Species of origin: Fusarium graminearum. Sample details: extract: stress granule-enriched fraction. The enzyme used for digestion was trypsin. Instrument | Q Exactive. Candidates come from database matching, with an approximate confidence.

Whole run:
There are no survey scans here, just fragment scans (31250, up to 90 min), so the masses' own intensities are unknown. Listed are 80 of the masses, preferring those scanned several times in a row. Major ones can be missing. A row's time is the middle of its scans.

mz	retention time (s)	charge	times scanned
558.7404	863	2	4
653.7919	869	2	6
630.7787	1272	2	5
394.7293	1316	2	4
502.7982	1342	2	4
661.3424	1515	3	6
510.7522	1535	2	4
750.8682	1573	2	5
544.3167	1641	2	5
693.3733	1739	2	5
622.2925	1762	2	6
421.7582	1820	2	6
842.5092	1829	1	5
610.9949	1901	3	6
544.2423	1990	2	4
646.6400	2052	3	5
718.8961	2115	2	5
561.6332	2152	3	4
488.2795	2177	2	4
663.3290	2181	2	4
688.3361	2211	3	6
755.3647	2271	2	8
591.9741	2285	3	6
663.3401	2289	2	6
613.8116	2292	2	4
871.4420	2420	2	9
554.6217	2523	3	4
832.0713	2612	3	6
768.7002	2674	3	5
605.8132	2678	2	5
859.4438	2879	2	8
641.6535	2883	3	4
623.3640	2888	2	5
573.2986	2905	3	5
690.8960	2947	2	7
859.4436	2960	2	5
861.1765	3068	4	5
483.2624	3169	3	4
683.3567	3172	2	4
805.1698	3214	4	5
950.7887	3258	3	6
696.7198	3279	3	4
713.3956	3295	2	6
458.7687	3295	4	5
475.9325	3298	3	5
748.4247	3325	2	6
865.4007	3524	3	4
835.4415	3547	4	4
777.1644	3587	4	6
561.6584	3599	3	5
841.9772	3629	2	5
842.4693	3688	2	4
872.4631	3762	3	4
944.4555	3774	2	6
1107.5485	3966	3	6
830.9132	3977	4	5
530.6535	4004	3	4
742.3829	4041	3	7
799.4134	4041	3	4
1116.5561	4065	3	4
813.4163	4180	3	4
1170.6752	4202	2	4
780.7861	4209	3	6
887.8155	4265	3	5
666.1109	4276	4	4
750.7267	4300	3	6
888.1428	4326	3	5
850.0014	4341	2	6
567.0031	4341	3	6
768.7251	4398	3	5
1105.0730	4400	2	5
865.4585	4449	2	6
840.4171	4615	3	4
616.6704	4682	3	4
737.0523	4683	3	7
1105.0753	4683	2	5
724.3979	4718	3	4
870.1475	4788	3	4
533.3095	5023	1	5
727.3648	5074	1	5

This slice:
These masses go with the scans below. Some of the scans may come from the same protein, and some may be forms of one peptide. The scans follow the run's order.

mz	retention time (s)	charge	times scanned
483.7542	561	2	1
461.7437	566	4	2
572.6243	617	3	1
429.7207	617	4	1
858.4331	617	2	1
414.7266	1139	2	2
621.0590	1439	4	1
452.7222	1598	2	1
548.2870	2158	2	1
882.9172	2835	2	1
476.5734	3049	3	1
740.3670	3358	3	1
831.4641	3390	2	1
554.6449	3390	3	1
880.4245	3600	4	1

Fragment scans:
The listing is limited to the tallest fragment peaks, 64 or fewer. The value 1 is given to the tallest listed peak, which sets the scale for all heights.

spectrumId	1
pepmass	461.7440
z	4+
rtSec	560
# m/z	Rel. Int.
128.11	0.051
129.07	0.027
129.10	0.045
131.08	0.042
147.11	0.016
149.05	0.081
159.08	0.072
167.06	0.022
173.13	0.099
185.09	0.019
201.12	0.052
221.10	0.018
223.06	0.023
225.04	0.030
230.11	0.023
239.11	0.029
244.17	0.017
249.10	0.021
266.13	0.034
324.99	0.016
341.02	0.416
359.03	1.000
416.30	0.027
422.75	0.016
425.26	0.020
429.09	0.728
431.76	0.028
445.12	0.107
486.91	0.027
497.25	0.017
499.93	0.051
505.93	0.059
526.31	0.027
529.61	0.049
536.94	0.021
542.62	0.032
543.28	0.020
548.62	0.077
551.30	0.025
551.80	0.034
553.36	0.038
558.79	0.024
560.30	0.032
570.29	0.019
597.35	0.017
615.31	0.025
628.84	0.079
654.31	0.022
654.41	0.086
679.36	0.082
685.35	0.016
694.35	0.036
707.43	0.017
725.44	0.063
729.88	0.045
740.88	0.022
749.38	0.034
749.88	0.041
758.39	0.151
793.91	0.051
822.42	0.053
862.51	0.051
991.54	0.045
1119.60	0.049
Peptide candidates:
1. VTGAGTTHQEHATHLRK [99%]
Protein: Defective in cullin neddylation protein (FUG_LOCUS477400, A0A4E9EHT8, Gibberella zeae)
Ions assigned: 758.39: y13^2+, 173.13: a2, 654.41: y5, 679.36: y11^2+, 628.84: y10^2+, 548.62: y15^3+, 725.44: y6, 505.93: y13^3+, 822.42: y15^2+, 201.12: b2, 793.91: y14^2+, 862.51: y7, 529.61: y14^3+, 1119.60: y9, 991.54: y8, 729.88: y12^2+, 129.10: y1-H2O, 749.88: y13-NH3^2+, 553.36: y4, 749.38: y13-H2O^2+, 551.80: y9-NH3^2+, 560.30: y9^2+, 431.76: y7^2+, 416.30: y3, 551.30: y9-H2O^2+, 230.11: int TGA, 570.29: b7-H2O, 707.43: y6-H2O, 422.75: y7-H2O^2+, 147.11: y1

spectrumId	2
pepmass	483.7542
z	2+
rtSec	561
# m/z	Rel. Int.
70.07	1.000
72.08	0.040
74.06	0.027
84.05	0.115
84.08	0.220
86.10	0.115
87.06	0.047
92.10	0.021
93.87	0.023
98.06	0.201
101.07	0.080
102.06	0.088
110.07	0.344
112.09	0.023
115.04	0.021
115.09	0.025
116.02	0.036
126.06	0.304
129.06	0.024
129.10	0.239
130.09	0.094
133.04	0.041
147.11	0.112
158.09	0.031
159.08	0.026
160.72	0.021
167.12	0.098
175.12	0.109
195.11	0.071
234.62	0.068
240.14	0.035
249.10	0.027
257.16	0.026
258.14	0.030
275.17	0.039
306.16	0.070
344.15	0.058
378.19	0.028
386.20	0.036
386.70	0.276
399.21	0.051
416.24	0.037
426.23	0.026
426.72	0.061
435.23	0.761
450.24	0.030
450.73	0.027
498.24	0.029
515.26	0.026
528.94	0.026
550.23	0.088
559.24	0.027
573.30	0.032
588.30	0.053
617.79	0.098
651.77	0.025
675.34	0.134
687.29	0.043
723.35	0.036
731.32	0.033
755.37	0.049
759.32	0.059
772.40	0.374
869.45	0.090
Peptide candidates:
1. PPPSANQQK [99%]
Protein: Defective in cullin neddylation protein (FUG_LOCUS477400, A0A4E9EHT8, Gibberella zeae)
Ions assigned: 70.07: immonium P, 435.23: y8^2+, 772.40: y7, 386.70: y7^2+, 129.10: y1-H2O, 84.08: immonium K-NH3, 675.34: y6, 84.05: immonium Q-NH3, 147.11: y1, 167.12: a2, 130.09: y1-NH3, 869.45: y8, 101.07: immonium Q, 195.11: b2, 426.72: y8-NH3^2+, 588.30: y5, 755.37: y7-NH3, 87.06: immonium N, 275.17: y2, 386.20: y3-NH3, 450.24: b5, 258.14: y2-NH3, 498.24: int PSANQ, 378.19: y7-NH3^2+, 257.16: y2-H2O, 159.08: int SA, 426.23: y8-H2O^2+

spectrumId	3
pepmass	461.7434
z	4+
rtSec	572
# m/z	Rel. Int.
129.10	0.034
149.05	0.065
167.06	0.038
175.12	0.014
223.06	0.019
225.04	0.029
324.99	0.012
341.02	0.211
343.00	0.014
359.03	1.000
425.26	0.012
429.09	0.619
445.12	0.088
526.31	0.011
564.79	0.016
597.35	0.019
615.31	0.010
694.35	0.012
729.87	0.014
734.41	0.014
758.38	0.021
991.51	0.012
Peptide candidates:
1. KVTGAGTTHQEHATHLR [90%]
Protein: Defective in cullin neddylation protein (FUG_LOCUS477400, A0A4E9EHT8, Gibberella zeae)
Ions assigned: 758.38: y14^2+, 597.35: y5, 564.79: y9^2+, 734.41: y6, 729.87: y13^2+, 175.12: y1, 425.26: y3, 694.35: y12^2+, 991.51: y8, 526.31: y4, 615.31: y10^2+

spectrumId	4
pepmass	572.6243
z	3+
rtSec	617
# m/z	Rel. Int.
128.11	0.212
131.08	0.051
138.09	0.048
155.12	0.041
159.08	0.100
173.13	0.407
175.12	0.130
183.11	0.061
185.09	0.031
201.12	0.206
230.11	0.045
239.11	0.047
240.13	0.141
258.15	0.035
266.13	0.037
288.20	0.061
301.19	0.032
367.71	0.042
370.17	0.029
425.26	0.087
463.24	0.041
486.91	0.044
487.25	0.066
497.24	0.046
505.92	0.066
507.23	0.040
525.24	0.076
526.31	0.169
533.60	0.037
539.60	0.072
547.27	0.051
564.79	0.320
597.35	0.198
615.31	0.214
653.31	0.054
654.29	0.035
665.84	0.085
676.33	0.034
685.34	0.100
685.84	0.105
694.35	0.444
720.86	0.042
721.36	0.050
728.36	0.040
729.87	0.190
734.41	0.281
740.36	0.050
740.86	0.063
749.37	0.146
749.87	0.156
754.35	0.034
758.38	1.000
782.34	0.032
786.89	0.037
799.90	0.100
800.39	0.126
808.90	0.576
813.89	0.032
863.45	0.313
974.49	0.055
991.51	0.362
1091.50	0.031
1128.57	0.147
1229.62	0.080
Relative to scan 3, the neutral mass is about 128.09 Da lighter. The peaks in common include that scan's y5, y6, y8, y9^2+, y10^2+, y12^2+, y13^2+ and y14^2+.
Peptide candidates:
1. VTGAGTTHQEHATHLR [99%]
Protein: Defective in cullin neddylation protein (FUG_LOCUS477400, A0A4E9EHT8, Gibberella zeae)
Ions assigned: 758.38: y14^2+, 808.90: y15^2+, 694.35: y12^2+, 173.13: a2, 991.51: y8, 564.79: y9^2+, 863.45: y7, 734.41: y6, 615.31: y10^2+, 201.12: b2, 597.35: y5, 729.87: y13^2+, 526.31: y4, 749.87: y14-NH3^2+, 1128.57: y9, 749.37: y14-H2O^2+, 240.13: b3-H2O, 175.12: y1, 800.39: y15-NH3^2+, 685.84: y12-NH3^2+, 799.90: y15-H2O^2+, 685.34: y12-H2O^2+, 159.08: int TG, 425.26: y3, 665.84: y11^2+, 1229.62: y10, 539.60: y15^3+, 505.92: y14^3+, 487.25: b6, 183.11: b2-H2O, 288.20: y2, 974.49: y8-NH3, 131.08: int TG-CO, 721.36: y13-NH3^2+, 239.11: int TH, 230.11: int TGA, 486.91: y13^3+, 720.86: y13-H2O^2+, 367.71: y6^2+, 266.13: int HQ, 258.15: b3

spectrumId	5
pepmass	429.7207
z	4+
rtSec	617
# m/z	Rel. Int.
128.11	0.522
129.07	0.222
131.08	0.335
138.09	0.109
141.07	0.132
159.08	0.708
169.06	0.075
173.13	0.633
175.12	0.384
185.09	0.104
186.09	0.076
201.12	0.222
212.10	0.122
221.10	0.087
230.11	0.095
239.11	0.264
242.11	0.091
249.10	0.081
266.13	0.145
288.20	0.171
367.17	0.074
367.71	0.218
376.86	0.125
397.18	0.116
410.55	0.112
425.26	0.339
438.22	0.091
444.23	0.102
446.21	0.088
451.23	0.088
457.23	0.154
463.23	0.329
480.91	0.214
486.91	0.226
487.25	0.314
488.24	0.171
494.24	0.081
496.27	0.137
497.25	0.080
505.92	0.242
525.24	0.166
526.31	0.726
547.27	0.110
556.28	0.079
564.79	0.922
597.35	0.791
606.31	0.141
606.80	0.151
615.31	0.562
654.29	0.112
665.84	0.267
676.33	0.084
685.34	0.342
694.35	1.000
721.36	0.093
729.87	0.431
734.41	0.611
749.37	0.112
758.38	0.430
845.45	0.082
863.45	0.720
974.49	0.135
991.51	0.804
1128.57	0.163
Same neutral mass as scan 4, at another charge and at about the same time. Recurring here: scan 4's y9^2+, y10^2+, y11^2+, y12^2+, y13^2+, y13^3+, y14^2+ and y14^3+.
Peptide candidates:
1. VTGAGTTHQEHATHLR [99%]
Protein: Defective in cullin neddylation protein (FUG_LOCUS477400, A0A4E9EHT8, Gibberella zeae)
Ions assigned: 694.35: y12^2+, 564.79: y9^2+, 991.51: y8, 597.35: y5, 526.31: y4, 863.45: y7, 159.08: int TG, 173.13: a2, 734.41: y6, 615.31: y10^2+, 729.87: y13^2+, 758.38: y14^2+, 175.12: y1, 685.34: y12-H2O^2+, 425.26: y3, 131.08: int TG-CO, 463.23: y12^3+, 487.25: b6, 665.84: y11^2+, 239.11: int TH, 505.92: y14^3+, 486.91: y13^3+, 129.07: int GA, 201.12: b2, 367.71: y6^2+, 288.20: y2, 1128.57: y9, 606.80: y10-NH3^2+, 266.13: int HQ, 606.31: y10-H2O^2+, 974.49: y8-NH3, 141.07: int TG-H2O, 376.86: y9^3+, 212.10: int TGA-H2O, 397.18: int GTTH, 410.55: y10^3+, 749.37: y14-H2O^2+, 444.23: y11^3+, 230.11: int TGA, 721.36: y13-NH3^2+, 221.10: int TH-H2O, 556.28: y9-NH3^2+, 186.09: int GAG, 367.17: int THQ

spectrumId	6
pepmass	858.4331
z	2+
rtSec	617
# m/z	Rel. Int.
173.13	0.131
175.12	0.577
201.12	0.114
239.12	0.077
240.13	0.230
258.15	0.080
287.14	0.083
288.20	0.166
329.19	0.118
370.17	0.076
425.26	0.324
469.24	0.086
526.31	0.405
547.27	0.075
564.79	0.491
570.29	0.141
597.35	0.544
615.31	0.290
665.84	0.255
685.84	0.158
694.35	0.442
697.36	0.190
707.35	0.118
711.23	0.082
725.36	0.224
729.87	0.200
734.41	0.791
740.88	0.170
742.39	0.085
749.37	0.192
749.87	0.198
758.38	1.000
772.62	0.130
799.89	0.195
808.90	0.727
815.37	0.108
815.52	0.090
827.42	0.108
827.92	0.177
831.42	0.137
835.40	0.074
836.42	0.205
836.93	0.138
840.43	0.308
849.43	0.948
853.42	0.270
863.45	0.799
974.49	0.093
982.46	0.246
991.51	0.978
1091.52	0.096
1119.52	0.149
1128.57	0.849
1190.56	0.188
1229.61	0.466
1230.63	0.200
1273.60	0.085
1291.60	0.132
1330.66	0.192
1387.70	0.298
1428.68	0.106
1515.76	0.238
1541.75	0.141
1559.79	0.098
The same neutral mass as scan 4, in a different charge state and at about the same time. Shared peaks include that scan's y9^2+, y10, y10^2+, y11^2+, y12^2+, y13^2+, y14^2+ and y15^2+.
Peptide candidates:
1. VTGAGTTHQEHATHLR [99%]
Protein: Defective in cullin neddylation protein (FUG_LOCUS477400, A0A4E9EHT8, Gibberella zeae)
Ions assigned: 758.38: y14^2+, 991.51: y8, 849.43: p-H2O^2+, 1128.57: y9, 863.45: y7, 734.41: y6, 808.90: y15^2+, 175.12: y1, 597.35: y5, 564.79: y9^2+, 1229.61: y10, 694.35: y12^2+, 526.31: y4, 425.26: y3, 1387.70: y12, 615.31: y10^2+, 853.42: b9, 665.84: y11^2+, 982.46: b10, 1515.76: y14, 240.13: b3-H2O, 725.36: b8, 729.87: y13^2+, 749.87: y14-NH3^2+, 799.89: y15-H2O^2+, 749.37: y14-H2O^2+, 1330.66: y11, 697.36: a8, 1190.56: b12, 288.20: y2, 685.84: y12-NH3^2+, 1119.52: b11, 570.29: b7-H2O, 1541.75: b15, 1291.60: b13, 173.13: a2, 707.35: b8-H2O, 201.12: b2, 1428.68: b14, 1091.52: a11, 974.49: y8-NH3, 469.24: b6-H2O, 1273.60: b13-H2O, 287.14: int TGAG, 258.15: b3, 239.12: int TH, 835.40: b9-H2O

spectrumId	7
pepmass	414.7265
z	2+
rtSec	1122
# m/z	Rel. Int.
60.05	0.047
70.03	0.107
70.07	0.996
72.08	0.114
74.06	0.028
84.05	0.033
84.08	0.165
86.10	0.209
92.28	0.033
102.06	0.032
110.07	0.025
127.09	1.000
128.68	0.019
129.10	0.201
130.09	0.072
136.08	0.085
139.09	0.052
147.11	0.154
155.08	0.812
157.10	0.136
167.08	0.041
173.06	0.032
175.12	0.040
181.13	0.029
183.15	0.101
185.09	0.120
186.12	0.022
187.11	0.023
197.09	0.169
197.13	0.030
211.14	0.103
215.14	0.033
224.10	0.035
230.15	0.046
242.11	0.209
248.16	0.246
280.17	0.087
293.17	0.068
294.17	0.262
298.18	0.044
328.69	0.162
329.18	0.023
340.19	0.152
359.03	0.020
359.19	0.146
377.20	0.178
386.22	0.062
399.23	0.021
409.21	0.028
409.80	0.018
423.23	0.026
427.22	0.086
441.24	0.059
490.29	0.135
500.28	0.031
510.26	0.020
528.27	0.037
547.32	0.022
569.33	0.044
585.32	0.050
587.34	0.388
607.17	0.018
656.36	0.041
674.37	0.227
Peptide candidates:
1. GPSPLETK [99%]
Protein: Defective in cullin neddylation protein (FUG_LOCUS477400, A0A4E9EHT8, Gibberella zeae)
Ions assigned: 127.09: a2, 70.07: immonium P, 155.08: b2, 587.34: y5, 294.17: y5^2+, 248.16: y2, 674.37: y6, 86.10: immonium L/I, 242.11: b3, 129.10: y1-H2O, 377.20: y3, 84.08: immonium K-NH3, 328.69: y6-H2O^2+, 147.11: y1, 340.19: int PLE, 359.19: y3-H2O, 157.10: int PS-CO, 490.29: y4, 185.09: int PS, 211.14: int PL, 183.15: int PL-CO, 280.17: int SPL-H2O, 427.22: int SPLE, 130.09: y1-NH3, 386.22: y7^2+, 441.24: int PLET, 60.05: immonium S, 230.15: y2-H2O, 298.18: int SPL, 569.33: y5-H2O, 656.36: y6-H2O, 167.08: int PS-H2O, 224.10: b3-H2O, 84.05: immonium E-H2O, 102.06: immonium E, 74.06: immonium T

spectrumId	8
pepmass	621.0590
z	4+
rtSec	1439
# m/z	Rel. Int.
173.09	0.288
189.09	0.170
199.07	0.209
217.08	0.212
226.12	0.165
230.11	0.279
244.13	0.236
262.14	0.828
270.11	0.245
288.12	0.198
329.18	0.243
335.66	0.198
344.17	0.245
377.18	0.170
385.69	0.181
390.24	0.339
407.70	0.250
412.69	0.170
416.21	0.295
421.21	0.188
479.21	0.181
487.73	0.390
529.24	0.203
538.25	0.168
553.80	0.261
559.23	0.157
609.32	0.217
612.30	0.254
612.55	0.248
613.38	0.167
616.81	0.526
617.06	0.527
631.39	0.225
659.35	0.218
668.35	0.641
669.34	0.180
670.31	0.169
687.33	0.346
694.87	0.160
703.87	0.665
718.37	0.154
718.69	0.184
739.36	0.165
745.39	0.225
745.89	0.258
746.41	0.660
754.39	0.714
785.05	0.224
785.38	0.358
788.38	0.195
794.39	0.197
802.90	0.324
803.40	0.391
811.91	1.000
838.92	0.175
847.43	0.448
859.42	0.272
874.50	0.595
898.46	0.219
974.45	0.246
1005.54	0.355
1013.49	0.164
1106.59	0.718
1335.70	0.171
Peptide candidates: no peptide assigned

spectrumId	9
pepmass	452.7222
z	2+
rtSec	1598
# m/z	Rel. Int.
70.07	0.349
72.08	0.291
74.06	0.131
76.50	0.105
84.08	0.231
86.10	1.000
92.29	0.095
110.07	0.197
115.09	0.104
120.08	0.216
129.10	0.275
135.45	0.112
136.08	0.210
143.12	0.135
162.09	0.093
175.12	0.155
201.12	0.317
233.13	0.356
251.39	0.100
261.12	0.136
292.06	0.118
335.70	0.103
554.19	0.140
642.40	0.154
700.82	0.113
Peptide candidates: unknown

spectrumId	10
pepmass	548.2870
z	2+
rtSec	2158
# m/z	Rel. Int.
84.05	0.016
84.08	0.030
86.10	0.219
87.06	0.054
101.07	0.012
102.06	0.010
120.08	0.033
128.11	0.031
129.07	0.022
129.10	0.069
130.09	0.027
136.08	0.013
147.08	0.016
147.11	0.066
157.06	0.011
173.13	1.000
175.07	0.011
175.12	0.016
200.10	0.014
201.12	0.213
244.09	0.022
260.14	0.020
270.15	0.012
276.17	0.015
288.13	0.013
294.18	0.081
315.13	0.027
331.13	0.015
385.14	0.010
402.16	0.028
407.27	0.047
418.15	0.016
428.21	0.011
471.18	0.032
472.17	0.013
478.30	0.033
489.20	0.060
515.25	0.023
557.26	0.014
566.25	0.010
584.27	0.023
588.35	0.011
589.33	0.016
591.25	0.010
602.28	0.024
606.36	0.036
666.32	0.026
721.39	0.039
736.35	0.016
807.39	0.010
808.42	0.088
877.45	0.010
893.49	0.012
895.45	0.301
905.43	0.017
Peptide candidates:
1. SLSSDQALFK [99%]
Protein: Defective in cullin neddylation protein (FUG_LOCUS477400, A0A4E9EHT8, Gibberella zeae)
Ions assigned: 173.13: a2, 895.45: y8, 86.10: immonium L/I, 201.12: b2, 808.42: y7, 294.18: y2, 129.10: y1-H2O, 147.11: y1, 407.27: y3, 721.39: y6, 606.36: y5, 120.08: immonium F, 478.30: y4, 84.08: immonium K-NH3, 402.16: int SDQA, 315.13: int DQA, 130.09: y1-NH3, 244.09: int DQ, 84.05: immonium Q-NH3, 418.15: int SSDQ, 589.33: y5-NH3, 147.08: int SS-CO, 331.13: int SDQ, 276.17: y2-H2O, 200.10: int QA, 270.15: b3-H2O, 101.07: immonium Q, 175.07: int SS, 428.21: int DQAL, 157.06: int SS-H2O, 877.45: y8-H2O

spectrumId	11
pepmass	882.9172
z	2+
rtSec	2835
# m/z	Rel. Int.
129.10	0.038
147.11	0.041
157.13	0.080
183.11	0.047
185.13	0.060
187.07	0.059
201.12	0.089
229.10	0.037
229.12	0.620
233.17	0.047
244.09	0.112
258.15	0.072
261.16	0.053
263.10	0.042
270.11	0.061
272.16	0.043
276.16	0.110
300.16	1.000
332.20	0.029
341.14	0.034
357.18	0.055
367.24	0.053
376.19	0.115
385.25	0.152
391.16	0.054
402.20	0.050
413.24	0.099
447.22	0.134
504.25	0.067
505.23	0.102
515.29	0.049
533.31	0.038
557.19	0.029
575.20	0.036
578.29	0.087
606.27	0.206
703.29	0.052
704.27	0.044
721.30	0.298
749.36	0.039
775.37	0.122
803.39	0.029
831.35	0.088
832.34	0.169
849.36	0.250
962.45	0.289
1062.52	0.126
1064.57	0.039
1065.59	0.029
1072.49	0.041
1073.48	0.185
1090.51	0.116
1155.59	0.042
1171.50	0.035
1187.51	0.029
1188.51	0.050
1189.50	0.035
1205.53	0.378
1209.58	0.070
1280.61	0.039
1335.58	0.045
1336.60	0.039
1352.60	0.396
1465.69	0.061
Peptide candidates:
1. LDALFDQLQDTNDEK [99%]
Protein: Defective in cullin neddylation protein (FUG_LOCUS477400, A0A4E9EHT8, Gibberella zeae)
Ions assigned: 300.16: b3, 229.12: b2, 1352.60: y11, 1205.53: y10, 721.30: y6, 962.45: y8, 849.36: y7, 606.27: y5, 1073.48: y9-NH3, 832.34: y7-NH3, 385.25: a4, 447.22: int DALF, 1090.51: y9, 376.19: int LFD, 244.09: int DQ, 276.16: y2, 505.23: y4, 413.24: b4, 201.12: a2, 831.35: y7-H2O, 157.13: int AL-CO, 258.15: y2-H2O, 504.25: int LFDQ, 1465.69: y12, 185.13: int AL, 187.07: int DA, 357.18: int DQL, 391.16: int FDQ, 261.16: int LF, 703.29: y6-H2O, 1188.51: y10-NH3, 233.17: int LF-CO, 1335.58: y11-NH3, 704.27: y6-NH3, 272.16: a3, 263.10: int FD, 1072.49: y9-H2O, 147.11: y1, 129.10: y1-H2O, 803.39: b7, 332.20: int ALF

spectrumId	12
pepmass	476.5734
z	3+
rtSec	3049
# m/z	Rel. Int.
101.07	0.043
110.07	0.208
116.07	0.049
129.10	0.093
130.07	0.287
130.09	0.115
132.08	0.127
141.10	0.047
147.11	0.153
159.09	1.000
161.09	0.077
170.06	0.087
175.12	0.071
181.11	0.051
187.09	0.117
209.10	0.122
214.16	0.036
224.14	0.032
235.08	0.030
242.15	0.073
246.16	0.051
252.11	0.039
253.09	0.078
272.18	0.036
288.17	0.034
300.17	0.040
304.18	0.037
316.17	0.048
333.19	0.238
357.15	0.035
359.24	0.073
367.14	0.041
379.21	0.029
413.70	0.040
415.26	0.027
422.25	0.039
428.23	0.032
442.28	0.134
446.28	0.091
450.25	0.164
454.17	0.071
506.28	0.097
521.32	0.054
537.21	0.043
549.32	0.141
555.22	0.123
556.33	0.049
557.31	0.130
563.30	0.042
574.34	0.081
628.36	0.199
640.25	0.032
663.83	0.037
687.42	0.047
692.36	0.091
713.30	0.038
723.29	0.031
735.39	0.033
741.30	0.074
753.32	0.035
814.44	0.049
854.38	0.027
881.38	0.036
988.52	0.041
Peptide candidates:
1. TSNHDWLQLWK [99%]
Protein: Defective in cullin neddylation protein (FUG_LOCUS477400, A0A4E9EHT8, Gibberella zeae)
Ions assigned: 159.09: immonium W, 333.19: y2, 110.07: immonium H, 147.11: y1, 557.31: y4-NH3, 555.22: b5, 130.09: y1-NH3, 129.10: y1-H2O, 446.28: y3, 574.34: y4, 253.09: int HD, 161.09: a2, 741.30: b6, 242.15: int LQ, 454.17: int SNHD, 556.33: y4-H2O, 316.17: y2-NH3, 687.42: y5, 537.21: b5-H2O, 101.07: immonium Q, 563.30: y8^2+, 988.52: y7, 367.14: int NHD, 300.17: int WL, 252.11: int NH, 713.30: a6, 663.83: y10^2+, 214.16: int LQ-CO, 272.18: int WL-CO, 428.23: int WLQ, 723.29: b6-H2O, 854.38: b7
Another precursor seems to contribute: HAIGAVWWM[Oxidation]LAR/3 at m/z 476.25, with 175.12: y1, 209.10: b2, 246.16: y2, 359.24: y3, 379.21: b4, 450.25: b5, 506.28: y4, 549.32: b6, 692.36: y5, 735.39: b7

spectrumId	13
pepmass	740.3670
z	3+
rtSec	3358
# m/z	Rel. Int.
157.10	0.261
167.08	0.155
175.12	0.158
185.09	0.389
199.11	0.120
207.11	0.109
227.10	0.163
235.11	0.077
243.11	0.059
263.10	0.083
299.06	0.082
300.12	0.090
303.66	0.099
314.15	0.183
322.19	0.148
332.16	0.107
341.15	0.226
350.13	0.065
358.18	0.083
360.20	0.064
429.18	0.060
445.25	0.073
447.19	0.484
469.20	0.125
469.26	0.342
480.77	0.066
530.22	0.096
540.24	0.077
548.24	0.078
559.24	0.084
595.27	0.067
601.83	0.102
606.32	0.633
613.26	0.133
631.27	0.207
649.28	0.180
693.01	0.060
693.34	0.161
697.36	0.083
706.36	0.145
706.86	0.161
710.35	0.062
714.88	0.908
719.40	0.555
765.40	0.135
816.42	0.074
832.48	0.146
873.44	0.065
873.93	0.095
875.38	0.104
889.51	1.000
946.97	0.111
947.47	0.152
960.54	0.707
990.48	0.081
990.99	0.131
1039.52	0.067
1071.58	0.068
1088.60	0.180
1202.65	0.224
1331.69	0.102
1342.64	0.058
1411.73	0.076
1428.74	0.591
Peptide candidates:
1. AAPSFDTTPENQAGILHFFR [99%]
Protein: Uncharacterized protein (FUG_LOCUS230215, A0A2H3G7M4, Gibberella zeae)
Ions assigned: 889.51: y7, 714.88: y12^2+, 960.54: y8, 606.32: y4, 1428.74: y12, 719.40: y5, 447.19: int PSFD, 185.09: int PS, 469.26: y3, 157.10: int PS-CO, 341.15: int PEN, 1202.65: y10, 314.15: int PSF-H2O, 649.28: int PSFDTT, 1088.60: y9, 227.10: int PE, 706.86: y12-NH3^2+ 13C, 175.12: y1, 167.08: int PS-H2O, 947.47: y16^2+ 13C, 322.19: y2, 832.48: y6, 706.36: y12-NH3^2+, 765.40: y13^2+, 990.99: y17^2+ 13C, 469.20: int PENQ, 199.11: int TP, 946.97: y16^2+, 207.11: int SF-CO, 332.16: int PSF, 1331.69: y11, 601.83: y10^2+, 303.66: y4^2+, 263.10: int FD, 990.48: y17^2+, 548.24: int PSFDT, 540.24: int PENQA, 235.11: int SF, 445.25: y7^2+, 1071.58: y9-NH3, 480.77: y8^2+, 350.13: int SFD, 873.44: y15^2+, 360.20: y5^2+, 693.01: y18^3+, 243.11: int NQ

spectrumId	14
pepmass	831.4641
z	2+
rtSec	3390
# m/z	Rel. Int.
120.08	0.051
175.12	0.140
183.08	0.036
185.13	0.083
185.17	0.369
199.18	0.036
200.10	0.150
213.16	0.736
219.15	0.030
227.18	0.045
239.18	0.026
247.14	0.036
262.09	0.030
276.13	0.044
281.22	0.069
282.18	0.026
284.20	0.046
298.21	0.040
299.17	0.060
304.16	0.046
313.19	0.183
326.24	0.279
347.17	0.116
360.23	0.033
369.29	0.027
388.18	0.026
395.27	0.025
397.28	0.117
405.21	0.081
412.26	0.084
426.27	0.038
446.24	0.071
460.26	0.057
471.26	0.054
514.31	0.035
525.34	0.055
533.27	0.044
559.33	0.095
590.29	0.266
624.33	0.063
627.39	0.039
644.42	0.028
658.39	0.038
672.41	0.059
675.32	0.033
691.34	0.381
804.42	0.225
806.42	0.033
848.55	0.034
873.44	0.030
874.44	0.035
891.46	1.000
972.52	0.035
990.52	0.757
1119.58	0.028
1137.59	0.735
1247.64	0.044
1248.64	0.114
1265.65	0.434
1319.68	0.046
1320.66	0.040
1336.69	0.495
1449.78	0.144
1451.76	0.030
Peptide candidates:
1. VLIAQFVSLTGQTER [99%]
Protein: Defective in cullin neddylation protein (FUG_LOCUS477400, A0A4E9EHT8, Gibberella zeae)
Ions assigned: 891.46: y8, 990.52: y9, 213.16: b2, 1137.59: y10, 1336.69: y12, 1265.65: y11, 691.34: y6, 185.17: a2, 326.24: b3, 590.29: y5, 804.42: y7, 313.19: int IAQ, 200.10: int AQ, 1449.78: y13, 175.12: y1, 397.28: b4, 347.17: int AQF, 185.13: int IA, 405.21: y3, 446.24: int AQFV, 624.33: y11-H2O^2+, 672.41: b6, 460.26: int IAQF, 525.34: b5, 120.08: immonium F, 304.16: y2, 227.18: int LI, 276.13: int QF, 1247.64: y11-H2O, 533.27: y4, 298.21: int LIA, 426.27: int LIAQ, 199.18: int LI-CO, 247.14: int FV, 972.52: y9-H2O, 874.44: y8-NH3, 219.15: int FV-CO, 873.44: y8-H2O, 644.42: a6, 1119.58: y10-H2O, 369.29: a4, 388.18: y3-NH3

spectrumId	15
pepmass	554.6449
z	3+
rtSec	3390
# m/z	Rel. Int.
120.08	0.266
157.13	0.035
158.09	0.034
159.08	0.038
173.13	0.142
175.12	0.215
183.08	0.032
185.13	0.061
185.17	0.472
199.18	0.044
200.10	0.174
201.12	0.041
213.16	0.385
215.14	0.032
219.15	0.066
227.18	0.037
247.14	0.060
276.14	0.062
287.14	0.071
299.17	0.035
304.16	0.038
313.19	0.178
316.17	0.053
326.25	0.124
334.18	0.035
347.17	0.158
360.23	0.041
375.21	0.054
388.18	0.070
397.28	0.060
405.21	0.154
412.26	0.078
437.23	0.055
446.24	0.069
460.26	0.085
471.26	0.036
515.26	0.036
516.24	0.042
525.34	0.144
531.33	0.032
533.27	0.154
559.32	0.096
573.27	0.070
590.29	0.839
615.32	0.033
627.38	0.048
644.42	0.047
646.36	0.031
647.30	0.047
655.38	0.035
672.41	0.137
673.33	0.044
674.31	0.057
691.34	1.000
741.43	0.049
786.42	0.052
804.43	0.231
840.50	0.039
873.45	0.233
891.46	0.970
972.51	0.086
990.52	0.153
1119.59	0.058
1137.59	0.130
The same neutral mass as scan 14, at another charge and at about the same time. Shared peaks include that scan's y3, y4, y5, y6, y7, y8, y9 and y10.
Peptide candidates:
1. VLIAQFVSLTGQTER [99%]
Protein: Defective in cullin neddylation protein (FUG_LOCUS477400, A0A4E9EHT8, Gibberella zeae)
Ions assigned: 691.34: y6, 891.46: y8, 590.29: y5, 185.17: a2, 213.16: b2, 120.08: immonium F, 873.45: y8-H2O, 804.43: y7, 175.12: y1, 313.19: int IAQ, 200.10: int AQ, 347.17: int AQF, 405.21: y3, 533.27: y4, 990.52: y9, 525.34: b5, 173.13: int SL-CO, 672.41: b6, 1137.59: y10, 326.25: b3, 972.51: y9-H2O, 460.26: int IAQF, 287.14: y2-NH3, 573.27: y5-NH3, 388.18: y3-NH3, 446.24: int AQFV, 219.15: int FV-CO, 276.14: int QF, 185.13: int IA, 397.28: b4, 247.14: int FV, 1119.59: y10-H2O, 674.31: y6-NH3, 437.23: y8-H2O^2+, 375.21: int QFV, 316.17: int FVS-H2O, 786.42: y7-H2O, 644.42: a6, 673.33: y6-H2O, 199.18: int LI-CO, 516.24: y4-NH3, 201.12: int SL, 840.50: b8-H2O, 304.16: y2, 159.08: int TG, 227.18: int LI, 515.26: y4-H2O, 157.13: int IA-CO, 334.18: int FVS, 655.38: b6-NH3, 158.09: y1-NH3, 215.14: int LT

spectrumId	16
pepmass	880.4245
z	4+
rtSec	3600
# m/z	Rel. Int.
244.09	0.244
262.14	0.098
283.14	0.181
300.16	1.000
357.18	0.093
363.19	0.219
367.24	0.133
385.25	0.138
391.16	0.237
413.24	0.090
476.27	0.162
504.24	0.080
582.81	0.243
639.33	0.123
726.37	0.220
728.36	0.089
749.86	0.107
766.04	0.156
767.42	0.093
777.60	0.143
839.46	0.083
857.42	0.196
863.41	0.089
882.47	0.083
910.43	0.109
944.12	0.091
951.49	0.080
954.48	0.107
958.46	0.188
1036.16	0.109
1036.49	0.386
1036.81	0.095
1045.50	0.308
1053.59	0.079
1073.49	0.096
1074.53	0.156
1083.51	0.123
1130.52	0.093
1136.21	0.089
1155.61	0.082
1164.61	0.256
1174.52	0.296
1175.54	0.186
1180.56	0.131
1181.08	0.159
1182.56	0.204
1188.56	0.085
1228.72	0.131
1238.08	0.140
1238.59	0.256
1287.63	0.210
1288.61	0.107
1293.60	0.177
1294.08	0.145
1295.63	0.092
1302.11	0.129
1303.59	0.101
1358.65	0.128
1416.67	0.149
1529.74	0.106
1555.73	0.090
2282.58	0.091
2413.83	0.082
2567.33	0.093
Peptide candidates:
1. LDALFDQLQDTNDEKDKLELESTMSYLTDK [99%]
Protein: Defective in cullin neddylation protein (FUG_LOCUS477400, A0A4E9EHT8, Gibberella zeae)
Ions assigned: 300.16: b3, 1036.49: y26^3+ 13C, 1045.50: y9, 1174.52: y10, 1238.59: y21^2+ 13C, 244.09: int DQ, 391.16: int FDQ, 726.37: y6, 363.19: y3, 1287.63: y11, 857.42: y7, 958.46: y8, 1293.60: y22-NH3^2+, 476.27: y4, 1416.67: y12, 1238.08: y21^2+, 385.25: a4, 1180.56: y20^2+, 1302.11: y22^2+, 1358.65: y23^2+, 639.33: y5, 1036.16: y26^3+, 1529.74: y13, 262.14: y2, 357.18: int DQL, 413.24: b4

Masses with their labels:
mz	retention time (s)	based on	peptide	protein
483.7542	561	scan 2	PPPSANQQK	Defective in cullin neddylation protein (A0A4E9EHT8)
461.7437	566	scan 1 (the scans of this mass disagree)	VTGAGTTHQEHATHLRK	Defective in cullin neddylation protein (A0A4E9EHT8)
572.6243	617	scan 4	VTGAGTTHQEHATHLR	Defective in cullin neddylation protein (A0A4E9EHT8)
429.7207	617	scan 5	VTGAGTTHQEHATHLR	Defective in cullin neddylation protein (A0A4E9EHT8)
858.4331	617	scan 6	VTGAGTTHQEHATHLR	Defective in cullin neddylation protein (A0A4E9EHT8)
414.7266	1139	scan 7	GPSPLETK	Defective in cullin neddylation protein (A0A4E9EHT8)
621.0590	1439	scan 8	unknown	-
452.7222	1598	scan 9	unknown	-
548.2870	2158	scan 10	SLSSDQALFK	Defective in cullin neddylation protein (A0A4E9EHT8)
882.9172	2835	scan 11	LDALFDQLQDTNDEK	Defective in cullin neddylation protein (A0A4E9EHT8)
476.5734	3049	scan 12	TSNHDWLQLWK	Defective in cullin neddylation protein (A0A4E9EHT8)
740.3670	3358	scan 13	AAPSFDTTPENQAGILHFFR	Uncharacterized protein (A0A2H3G7M4)
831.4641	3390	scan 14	VLIAQFVSLTGQTER	Defective in cullin neddylation protein (A0A4E9EHT8)
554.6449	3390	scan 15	VLIAQFVSLTGQTER	Defective in cullin neddylation protein (A0A4E9EHT8)
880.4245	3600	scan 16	LDALFDQLQDTNDEKDKLELESTMSYLTDK	Defective in cullin neddylation protein (A0A4E9EHT8)

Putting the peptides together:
- Scans 1, 2, 3, 4, 5, 6, 7, 10, 11, 12, 14, 15 and 16: 10 peptides of Defective in cullin neddylation protein (FUG_LOCUS477400, A0A4E9EHT8, Gibberella zeae). These scans cover residues 2-25, 102-139, 174-191, 195-204 and 244-254 of its 321 residues.